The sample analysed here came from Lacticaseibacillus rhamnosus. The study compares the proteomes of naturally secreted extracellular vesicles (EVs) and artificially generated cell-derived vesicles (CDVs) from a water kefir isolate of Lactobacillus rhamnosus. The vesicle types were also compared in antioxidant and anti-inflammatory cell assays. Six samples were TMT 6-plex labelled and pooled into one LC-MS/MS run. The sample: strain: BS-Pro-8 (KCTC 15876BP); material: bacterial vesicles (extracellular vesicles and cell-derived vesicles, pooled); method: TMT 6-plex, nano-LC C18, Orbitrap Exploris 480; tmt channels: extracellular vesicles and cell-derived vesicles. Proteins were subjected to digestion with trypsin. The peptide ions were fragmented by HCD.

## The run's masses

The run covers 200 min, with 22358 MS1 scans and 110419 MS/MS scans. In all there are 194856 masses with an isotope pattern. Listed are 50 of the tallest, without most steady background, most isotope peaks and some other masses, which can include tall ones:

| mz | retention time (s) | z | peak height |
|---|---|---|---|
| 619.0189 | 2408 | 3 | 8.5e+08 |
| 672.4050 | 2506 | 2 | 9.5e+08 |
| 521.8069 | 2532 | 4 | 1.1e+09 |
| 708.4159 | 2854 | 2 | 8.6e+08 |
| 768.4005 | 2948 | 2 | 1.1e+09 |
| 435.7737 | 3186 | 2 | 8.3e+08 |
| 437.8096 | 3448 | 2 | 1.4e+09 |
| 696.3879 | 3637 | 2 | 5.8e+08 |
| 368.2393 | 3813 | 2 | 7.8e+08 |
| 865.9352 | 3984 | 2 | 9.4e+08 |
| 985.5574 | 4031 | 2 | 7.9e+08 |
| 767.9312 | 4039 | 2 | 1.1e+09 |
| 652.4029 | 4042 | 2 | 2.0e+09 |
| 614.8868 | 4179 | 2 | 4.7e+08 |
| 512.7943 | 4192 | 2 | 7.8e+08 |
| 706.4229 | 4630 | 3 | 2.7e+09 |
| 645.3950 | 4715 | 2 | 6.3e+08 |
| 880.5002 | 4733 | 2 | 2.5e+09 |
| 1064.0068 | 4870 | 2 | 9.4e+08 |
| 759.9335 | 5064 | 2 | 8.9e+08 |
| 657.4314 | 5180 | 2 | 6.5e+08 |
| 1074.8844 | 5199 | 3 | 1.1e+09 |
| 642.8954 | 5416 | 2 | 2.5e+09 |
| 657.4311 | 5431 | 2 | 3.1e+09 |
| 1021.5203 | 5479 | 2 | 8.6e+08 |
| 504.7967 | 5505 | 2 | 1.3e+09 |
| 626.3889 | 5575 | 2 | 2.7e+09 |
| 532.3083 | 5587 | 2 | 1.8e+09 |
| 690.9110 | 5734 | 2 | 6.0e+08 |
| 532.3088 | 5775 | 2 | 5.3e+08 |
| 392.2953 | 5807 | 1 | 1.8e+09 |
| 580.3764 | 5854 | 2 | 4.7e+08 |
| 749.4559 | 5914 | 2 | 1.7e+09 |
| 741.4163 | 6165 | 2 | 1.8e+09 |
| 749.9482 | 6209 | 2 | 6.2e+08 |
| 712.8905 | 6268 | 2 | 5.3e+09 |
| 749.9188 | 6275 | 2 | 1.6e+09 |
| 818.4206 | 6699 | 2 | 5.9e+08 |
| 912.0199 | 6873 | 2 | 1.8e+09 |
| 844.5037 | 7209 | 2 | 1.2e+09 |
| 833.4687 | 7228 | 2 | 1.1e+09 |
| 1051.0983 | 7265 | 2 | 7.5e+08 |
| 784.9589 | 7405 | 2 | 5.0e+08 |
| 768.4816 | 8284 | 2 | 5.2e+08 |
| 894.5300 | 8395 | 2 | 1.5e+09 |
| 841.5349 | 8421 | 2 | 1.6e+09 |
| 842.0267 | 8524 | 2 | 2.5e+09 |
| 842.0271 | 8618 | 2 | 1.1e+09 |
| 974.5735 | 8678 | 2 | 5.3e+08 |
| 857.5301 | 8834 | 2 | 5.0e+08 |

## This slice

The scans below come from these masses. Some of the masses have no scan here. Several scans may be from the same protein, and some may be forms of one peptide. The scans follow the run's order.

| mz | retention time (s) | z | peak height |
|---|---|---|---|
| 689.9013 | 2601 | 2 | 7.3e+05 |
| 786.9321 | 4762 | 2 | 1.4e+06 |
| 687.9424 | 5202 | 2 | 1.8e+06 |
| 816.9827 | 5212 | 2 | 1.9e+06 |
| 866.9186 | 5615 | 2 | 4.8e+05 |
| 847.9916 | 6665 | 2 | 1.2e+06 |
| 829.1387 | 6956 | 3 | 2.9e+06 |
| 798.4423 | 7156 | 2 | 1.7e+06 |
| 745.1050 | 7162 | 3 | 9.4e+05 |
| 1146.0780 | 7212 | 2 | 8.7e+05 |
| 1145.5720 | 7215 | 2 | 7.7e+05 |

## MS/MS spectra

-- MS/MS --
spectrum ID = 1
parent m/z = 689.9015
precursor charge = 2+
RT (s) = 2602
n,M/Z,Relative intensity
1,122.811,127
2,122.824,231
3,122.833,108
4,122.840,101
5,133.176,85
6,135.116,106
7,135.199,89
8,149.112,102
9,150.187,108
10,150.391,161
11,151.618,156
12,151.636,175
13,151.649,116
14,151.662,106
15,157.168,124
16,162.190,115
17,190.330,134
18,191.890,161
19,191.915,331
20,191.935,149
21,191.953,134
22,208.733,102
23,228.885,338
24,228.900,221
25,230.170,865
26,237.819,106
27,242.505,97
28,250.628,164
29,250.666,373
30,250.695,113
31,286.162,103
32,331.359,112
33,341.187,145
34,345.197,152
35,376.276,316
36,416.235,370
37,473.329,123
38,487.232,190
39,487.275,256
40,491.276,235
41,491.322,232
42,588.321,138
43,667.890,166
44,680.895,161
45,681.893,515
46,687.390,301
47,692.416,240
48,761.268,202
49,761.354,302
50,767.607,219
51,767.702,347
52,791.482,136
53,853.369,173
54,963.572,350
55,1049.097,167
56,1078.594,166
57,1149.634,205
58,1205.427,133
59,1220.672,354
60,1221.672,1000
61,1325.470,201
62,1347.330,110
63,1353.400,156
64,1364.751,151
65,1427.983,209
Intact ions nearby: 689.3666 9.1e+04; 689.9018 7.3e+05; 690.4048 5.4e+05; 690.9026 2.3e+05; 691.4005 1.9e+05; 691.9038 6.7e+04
Peak annotations: 230.170 = intact tag, 376.276 = y1, 416.235 = b2, 588.321 = b4, 680.895 = precursor-H2O++, 687.390 = b5, 692.416 = y4, 791.482 = y5, 963.572 = y7, 1078.594 = y8
Interpretation: [+229.1629]-ADTAVTTNK[+229.1629]
P(correct): 0.98
Other contenders: none
Protein: Phage tail protein (HWN39_13220, A0A7Y7QIA6)

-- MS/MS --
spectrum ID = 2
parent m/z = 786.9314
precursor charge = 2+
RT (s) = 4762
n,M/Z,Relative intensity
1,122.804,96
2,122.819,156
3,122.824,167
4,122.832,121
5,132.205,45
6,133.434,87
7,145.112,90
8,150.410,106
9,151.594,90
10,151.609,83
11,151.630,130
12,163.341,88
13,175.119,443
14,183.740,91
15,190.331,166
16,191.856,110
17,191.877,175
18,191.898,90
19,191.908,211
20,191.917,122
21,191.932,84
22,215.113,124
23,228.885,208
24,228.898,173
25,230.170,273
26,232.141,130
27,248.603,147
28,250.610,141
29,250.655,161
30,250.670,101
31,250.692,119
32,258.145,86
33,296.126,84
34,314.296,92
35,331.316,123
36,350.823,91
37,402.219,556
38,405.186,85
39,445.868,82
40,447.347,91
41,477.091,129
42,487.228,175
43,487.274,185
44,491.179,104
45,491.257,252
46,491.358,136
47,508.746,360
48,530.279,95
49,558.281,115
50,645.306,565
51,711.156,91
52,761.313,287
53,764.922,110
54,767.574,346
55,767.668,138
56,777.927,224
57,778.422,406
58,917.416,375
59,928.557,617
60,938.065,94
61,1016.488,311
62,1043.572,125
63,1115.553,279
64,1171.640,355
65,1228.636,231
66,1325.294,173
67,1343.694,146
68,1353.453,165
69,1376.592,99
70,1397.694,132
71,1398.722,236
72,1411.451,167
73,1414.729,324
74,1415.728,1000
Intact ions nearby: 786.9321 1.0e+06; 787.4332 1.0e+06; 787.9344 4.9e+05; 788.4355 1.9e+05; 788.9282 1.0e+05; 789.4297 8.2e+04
Peak annotations: 175.119 = y1, 215.113 = y2-NH3, 230.170 = intact tag, 232.141 = y2, 402.219 = b2, 530.279 = b3, 645.306 = b4, 777.927 = precursor-H2O++, 778.422 = precursor-NH3++, 917.416 = b7, 928.557 = y9, 1016.488 = b8, 1115.553 = b9, 1171.640 = y11, 1228.636 = b10
Interpretation: [+229.1629]-GDQDTGNVVLIGR
P(correct): 0.99
Other contenders: none
Protein: Phage tail protein (HWN39_13220, A0A7Y7QIA6)

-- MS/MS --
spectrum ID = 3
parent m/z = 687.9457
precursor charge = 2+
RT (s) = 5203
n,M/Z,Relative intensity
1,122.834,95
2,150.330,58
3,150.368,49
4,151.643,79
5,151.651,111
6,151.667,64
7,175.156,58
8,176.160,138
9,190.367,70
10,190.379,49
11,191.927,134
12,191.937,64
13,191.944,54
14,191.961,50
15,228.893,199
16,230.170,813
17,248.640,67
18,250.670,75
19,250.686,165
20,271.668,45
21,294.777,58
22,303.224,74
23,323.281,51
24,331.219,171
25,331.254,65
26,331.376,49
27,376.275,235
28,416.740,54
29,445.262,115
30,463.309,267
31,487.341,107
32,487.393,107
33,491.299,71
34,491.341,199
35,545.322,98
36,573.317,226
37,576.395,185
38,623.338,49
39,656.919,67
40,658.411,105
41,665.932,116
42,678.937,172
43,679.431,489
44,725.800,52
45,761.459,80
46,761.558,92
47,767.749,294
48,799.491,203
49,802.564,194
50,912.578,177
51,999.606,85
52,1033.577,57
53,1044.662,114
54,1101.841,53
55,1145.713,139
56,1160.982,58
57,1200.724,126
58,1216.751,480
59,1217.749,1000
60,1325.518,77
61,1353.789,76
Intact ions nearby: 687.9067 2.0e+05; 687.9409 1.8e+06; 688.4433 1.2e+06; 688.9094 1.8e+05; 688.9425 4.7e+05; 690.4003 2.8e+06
Peak annotations: 230.170 = intact tag, 303.224 = a1, 331.219 = b1, 376.275 = y1, 445.262 = b2, 463.309 = y2, 545.322 = a3, 573.317 = b3, 576.395 = y3, 678.937 = precursor-H2O++, 679.431 = precursor-NH3++, 799.491 = b5, 802.564 = y5, 912.578 = b6, 999.606 = b7, 1044.662 = y7
Interpretation: [+229.1629]-TNQILLSK[+229.1629]
P(correct): 0.90
Other contenders: none
Protein: histidine kinase (E6L36_09745, A0AB74IDI6)

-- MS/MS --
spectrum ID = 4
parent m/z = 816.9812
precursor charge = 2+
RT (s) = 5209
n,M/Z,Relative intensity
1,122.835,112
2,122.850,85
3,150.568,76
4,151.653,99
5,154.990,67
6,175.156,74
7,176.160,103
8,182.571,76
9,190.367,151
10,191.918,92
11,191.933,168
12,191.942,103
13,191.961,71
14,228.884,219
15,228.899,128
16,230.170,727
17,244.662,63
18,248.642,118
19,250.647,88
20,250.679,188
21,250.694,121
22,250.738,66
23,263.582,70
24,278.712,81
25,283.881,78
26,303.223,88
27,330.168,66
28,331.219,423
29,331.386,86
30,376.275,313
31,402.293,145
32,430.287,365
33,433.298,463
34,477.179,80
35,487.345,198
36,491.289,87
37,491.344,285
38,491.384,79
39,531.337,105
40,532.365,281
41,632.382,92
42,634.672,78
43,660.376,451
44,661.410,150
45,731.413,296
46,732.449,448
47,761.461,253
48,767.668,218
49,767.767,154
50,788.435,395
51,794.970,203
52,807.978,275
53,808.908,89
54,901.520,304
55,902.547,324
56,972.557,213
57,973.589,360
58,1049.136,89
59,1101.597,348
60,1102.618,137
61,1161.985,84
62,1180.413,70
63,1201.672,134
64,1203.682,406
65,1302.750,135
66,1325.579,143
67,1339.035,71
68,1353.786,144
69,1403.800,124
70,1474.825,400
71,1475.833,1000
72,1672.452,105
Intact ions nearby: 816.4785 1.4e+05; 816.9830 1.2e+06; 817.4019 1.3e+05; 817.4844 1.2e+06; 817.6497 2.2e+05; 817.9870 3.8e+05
Peak annotations: 230.170 = intact tag, 303.223 = a1, 330.168 = internal VTE, 331.219 = b1, 376.275 = y1, 402.293 = a2, 430.287 = b2, 433.298 = y2, 531.337 = b3, 532.365 = y3, 632.382 = a4, 660.376 = b4, 661.410 = y4, 731.413 = b5, 732.449 = y5, 788.435 = b6, 807.978 = precursor-H2O++, 901.520 = b7, 902.547 = y7, 972.557 = b8, 973.589 = y8, 1101.597 = b9, 1203.682 = y10, 1302.750 = y11
Interpretation: [+229.1629]-TVTEAGIAEVGK[+229.1629]
P(correct): 0.99
Other contenders: none
Protein: SGNH/GDSL hydrolase family protein (CYJ91_04015, A0AAP8LX48)

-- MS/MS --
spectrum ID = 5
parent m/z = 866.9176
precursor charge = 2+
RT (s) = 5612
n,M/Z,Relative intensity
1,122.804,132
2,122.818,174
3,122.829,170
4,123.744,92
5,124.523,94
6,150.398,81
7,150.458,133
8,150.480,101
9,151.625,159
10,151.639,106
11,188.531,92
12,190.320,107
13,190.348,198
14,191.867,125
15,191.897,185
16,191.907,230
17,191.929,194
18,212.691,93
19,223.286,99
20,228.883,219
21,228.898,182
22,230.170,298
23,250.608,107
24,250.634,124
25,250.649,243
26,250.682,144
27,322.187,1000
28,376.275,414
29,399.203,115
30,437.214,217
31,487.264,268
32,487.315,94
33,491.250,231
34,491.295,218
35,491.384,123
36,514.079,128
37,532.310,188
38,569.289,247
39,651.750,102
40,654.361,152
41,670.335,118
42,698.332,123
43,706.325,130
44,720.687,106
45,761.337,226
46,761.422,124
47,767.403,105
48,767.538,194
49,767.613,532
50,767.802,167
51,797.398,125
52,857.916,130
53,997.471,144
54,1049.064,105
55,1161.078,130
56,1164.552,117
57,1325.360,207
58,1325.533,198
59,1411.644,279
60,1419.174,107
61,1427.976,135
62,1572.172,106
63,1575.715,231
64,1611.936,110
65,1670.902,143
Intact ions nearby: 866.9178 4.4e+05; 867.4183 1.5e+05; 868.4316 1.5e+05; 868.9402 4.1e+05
Peak annotations: 230.170 = intact tag, 322.187 = y2, 437.214 = y3, 569.289 = b3, 670.335 = a4, 698.332 = b4, 706.325 = b11++, 797.398 = b5, 857.916 = precursor-H2O++, 997.471 = b7, 1164.552 = y10, 1411.644 = b11
Interpretation: [+229.1629]-SHDEVAELADDFR
P(correct): 0.70
Other contenders: none
Protein: histidine kinase (E6L36_09745, A0AB74IDI6), if the peptide is right

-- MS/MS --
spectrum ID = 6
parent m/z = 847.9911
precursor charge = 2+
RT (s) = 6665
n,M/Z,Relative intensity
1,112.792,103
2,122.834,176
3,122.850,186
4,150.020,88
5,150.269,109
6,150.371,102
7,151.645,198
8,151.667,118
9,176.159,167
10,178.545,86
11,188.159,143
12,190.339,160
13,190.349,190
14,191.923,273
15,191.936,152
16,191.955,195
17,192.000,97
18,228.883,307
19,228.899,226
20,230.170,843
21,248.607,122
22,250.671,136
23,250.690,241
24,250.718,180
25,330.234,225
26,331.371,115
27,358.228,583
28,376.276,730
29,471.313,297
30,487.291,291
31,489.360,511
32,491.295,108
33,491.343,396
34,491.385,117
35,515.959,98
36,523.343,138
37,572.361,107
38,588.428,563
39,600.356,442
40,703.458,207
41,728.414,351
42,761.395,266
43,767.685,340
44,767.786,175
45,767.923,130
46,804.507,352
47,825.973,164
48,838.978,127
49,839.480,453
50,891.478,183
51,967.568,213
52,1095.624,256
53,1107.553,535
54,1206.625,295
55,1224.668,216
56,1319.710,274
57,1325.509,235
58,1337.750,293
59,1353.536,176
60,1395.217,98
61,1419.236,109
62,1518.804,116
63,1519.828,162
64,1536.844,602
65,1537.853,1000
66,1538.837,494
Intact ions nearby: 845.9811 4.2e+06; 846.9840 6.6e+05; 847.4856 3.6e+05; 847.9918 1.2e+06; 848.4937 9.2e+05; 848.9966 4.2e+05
Peak annotations: 230.170 = intact tag, 330.234 = a1, 358.228 = b1, 376.276 = y1, 471.313 = b2, 489.360 = y2, 572.361 = a3, 588.428 = y3, 600.356 = b3, 703.458 = y4, 728.414 = b4, 804.507 = y5, 838.978 = precursor-H2O++, 839.480 = precursor-NH3++, 891.478 = b5, 967.568 = y6, 1095.624 = y7, 1107.553 = b7, 1206.625 = b8, 1224.668 = y8, 1319.710 = b9, 1337.750 = y9
Interpretation: [+229.1629]-QLEQYTDVLK[+229.1629]
P(correct): 0.99
Other contenders: none
Protein: histidine kinase (E6L36_09745, A0AB74IDI6)

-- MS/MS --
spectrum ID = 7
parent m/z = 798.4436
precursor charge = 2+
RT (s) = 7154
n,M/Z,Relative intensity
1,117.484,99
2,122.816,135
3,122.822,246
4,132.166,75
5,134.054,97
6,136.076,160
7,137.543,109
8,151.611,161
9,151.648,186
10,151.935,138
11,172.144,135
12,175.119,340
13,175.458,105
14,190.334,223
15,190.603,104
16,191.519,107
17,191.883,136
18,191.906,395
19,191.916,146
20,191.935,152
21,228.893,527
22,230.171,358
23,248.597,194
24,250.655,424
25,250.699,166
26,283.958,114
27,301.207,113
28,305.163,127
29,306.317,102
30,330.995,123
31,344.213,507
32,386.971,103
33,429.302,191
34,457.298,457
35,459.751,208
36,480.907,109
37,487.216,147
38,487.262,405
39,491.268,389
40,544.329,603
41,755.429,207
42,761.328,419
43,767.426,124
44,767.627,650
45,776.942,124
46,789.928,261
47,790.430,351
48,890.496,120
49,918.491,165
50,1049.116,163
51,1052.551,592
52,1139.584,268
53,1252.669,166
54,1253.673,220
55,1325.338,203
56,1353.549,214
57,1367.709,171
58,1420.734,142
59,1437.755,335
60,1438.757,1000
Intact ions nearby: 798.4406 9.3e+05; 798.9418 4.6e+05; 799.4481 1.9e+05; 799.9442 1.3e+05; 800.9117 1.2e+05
Peak annotations: 136.076 = imm Y, 175.119 = y1, 230.171 = intact tag, 305.163 = y2-NH3, 344.213 = b1, 429.302 = a2, 457.298 = b2, 544.329 = b3, 755.429 = b5, 789.928 = precursor-NH3++, 790.430 = precursor-NH3++ isotope, 890.496 = a6, 918.491 = b6, 1052.551 = y9, 1139.584 = y10, 1252.669 = y11, 1253.673 = y11 isotope
Interpretation: [+229.1629]-NLSPNYAATLFR
P(correct): 0.99
Other contenders: none
Protein: Phage tail protein (HWN39_13220, A0A7Y7QIA6)

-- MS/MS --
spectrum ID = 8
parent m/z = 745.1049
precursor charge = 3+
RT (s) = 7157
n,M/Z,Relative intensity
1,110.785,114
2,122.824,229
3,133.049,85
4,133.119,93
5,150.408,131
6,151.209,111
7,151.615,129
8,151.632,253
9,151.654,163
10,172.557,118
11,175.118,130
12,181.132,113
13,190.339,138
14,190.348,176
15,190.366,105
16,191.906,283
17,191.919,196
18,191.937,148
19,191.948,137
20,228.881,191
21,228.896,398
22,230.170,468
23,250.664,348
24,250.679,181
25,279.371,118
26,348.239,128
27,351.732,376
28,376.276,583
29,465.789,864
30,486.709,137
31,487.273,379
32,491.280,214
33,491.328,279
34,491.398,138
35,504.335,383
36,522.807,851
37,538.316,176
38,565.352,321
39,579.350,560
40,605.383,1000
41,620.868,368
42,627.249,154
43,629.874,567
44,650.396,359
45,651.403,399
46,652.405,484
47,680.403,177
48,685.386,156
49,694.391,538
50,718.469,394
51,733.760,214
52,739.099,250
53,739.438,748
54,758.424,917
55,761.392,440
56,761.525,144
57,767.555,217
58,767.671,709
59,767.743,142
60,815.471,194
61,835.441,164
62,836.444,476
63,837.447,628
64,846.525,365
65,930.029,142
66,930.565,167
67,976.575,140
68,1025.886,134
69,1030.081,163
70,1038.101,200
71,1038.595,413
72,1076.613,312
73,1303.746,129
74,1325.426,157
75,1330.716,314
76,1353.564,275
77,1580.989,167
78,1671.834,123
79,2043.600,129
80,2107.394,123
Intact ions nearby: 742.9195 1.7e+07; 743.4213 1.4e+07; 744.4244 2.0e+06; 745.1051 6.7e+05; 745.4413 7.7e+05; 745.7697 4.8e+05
Peak annotations: 230.170 = intact tag, 351.732 = b2++, 376.276 = y1, 465.789 = b4++, 504.335 = y2, 522.807 = b5++, 579.350 = b6++, 605.383 = y3, 620.868 = b7-H2O++, 629.874 = b7++, 685.386 = b8-H2O++, 694.391 = b8++, 718.469 = y4, 739.099 = precursor-H2O+++, 739.438 = precursor-NH3+++, 758.424 = b9++, 846.525 = y5, 930.565 = b4, 1076.613 = y7, 1303.746 = y9
Interpretation: [+229.1629]-K[+229.1629]DLDNITEQLTQK[+229.1629]
P(correct): 0.99
Other contenders: none
Protein: histidine kinase (E6L36_09745, A0AB74IDI6)

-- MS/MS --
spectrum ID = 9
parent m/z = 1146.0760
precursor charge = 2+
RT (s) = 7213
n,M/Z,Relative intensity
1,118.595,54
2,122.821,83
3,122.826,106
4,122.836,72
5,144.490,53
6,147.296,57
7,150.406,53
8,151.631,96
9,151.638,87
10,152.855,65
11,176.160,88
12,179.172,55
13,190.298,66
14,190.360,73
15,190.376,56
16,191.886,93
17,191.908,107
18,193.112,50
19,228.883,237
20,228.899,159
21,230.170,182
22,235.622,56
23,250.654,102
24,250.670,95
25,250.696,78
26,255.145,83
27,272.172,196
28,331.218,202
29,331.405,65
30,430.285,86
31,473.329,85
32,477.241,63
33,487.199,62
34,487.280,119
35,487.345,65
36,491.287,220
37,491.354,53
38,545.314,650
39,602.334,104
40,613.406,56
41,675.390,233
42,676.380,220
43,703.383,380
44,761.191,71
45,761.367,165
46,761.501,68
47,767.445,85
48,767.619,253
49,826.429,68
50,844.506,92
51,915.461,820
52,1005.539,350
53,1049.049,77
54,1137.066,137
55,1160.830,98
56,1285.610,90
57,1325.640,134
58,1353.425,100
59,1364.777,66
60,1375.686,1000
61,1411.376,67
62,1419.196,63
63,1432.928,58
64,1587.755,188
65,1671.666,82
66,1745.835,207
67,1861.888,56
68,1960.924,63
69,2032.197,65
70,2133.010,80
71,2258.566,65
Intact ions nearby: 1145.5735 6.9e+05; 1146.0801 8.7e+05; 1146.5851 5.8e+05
Peak annotations: 230.170 = intact tag, 255.145 = y2-NH3, 272.172 = y2, 331.218 = b1, 430.285 = b2, 545.314 = b3, 602.334 = b4, 675.390 = a5, 676.380 = y6, 703.383 = b5, 915.461 = b7, 1005.539 = y9, 1137.066 = precursor-NH3++, 1285.610 = b11, 1375.686 = y13, 1587.755 = y15, 1745.835 = y17
Interpretation: [+229.1629]-TVDGTPDPSADSIEGSFIPR selected as M+1
P(correct): 0.90
Other contenders: none
Protein: Phage tail protein (HWN39_13220, A0A7Y7QIA6)

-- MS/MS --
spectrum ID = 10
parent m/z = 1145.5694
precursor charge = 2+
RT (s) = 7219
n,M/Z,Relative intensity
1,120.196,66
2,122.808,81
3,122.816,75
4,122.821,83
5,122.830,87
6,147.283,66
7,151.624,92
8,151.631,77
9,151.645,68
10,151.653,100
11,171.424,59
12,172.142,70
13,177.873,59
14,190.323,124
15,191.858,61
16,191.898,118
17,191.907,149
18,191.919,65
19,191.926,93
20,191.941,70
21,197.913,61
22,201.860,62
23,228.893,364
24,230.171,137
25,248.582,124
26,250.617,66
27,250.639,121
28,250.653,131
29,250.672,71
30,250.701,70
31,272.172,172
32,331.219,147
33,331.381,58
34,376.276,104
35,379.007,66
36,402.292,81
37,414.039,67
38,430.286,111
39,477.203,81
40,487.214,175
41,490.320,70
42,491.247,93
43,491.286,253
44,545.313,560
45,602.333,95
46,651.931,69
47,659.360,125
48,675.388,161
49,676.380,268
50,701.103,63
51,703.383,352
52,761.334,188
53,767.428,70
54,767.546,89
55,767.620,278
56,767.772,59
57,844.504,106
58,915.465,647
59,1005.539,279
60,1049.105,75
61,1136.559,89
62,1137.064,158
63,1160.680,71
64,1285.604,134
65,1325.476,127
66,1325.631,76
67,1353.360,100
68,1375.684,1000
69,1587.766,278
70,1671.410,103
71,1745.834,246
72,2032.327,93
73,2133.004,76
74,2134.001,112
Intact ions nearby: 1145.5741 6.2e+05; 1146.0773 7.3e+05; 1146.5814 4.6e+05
Peak annotations: 230.171 = intact tag, 272.172 = y2, 331.219 = b1, 402.292 = a2, 430.286 = b2, 545.313 = b3, 602.333 = b4, 675.388 = a5, 676.380 = y6, 703.383 = b5, 915.465 = b7, 1005.539 = y9, 1136.559 = precursor-H2O++, 1137.064 = precursor-NH3++, 1285.604 = b11, 1375.684 = y13, 1587.766 = y15, 1745.834 = y17
Interpretation: [+229.1629]-TVDGTPDPSADSIEGSFIPR
P(correct): 0.90
Other contenders: none
Protein: Phage tail protein (HWN39_13220, A0A7Y7QIA6)

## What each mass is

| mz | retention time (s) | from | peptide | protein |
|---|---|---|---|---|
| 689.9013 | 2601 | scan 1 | [+229.1629]-ADTAVTTNK[+229.1629] | Phage tail protein (A0A7Y7QIA6) |
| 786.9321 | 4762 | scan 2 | [+229.1629]-GDQDTGNVVLIGR | Phage tail protein (A0A7Y7QIA6) |
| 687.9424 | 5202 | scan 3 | [+229.1629]-TNQILLSK[+229.1629] | histidine kinase (A0AB74IDI6) |
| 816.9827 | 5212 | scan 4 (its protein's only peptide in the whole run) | [+229.1629]-TVTEAGIAEVGK[+229.1629] | SGNH/GDSL hydrolase family protein (A0AAP8LX48) (rests on one peptide) |
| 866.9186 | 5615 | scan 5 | [+229.1629]-SHDEVAELADDFR (uncertain) | histidine kinase (A0AB74IDI6), if the peptide is right |
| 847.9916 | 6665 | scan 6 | [+229.1629]-QLEQYTDVLK[+229.1629] | histidine kinase (A0AB74IDI6) |
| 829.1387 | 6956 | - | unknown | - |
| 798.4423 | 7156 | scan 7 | [+229.1629]-NLSPNYAATLFR | Phage tail protein (A0A7Y7QIA6) |
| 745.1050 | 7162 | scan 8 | [+229.1629]-K[+229.1629]DLDNITEQLTQK[+229.1629] | histidine kinase (A0AB74IDI6) |
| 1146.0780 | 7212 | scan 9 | [+229.1629]-TVDGTPDPSADSIEGSFIPR selected as M+1 | Phage tail protein (A0A7Y7QIA6) |
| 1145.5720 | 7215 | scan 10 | [+229.1629]-TVDGTPDPSADSIEGSFIPR | Phage tail protein (A0A7Y7QIA6) |

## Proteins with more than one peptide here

- Scans 1, 2, 7, 9 and 10: 4 peptides of Phage tail protein (HWN39_13220, A0A7Y7QIA6). These scans cover residues 2-10, 103-114 and 141-173 of its 205 residues.
- Scans 3, 6 and 8: 3 peptides of histidine kinase (E6L36_09745, A0AB74IDI6). These scans cover residues 41-50, 317-324 and 331-343 of its 513 residues. Scan 5 may belong here too.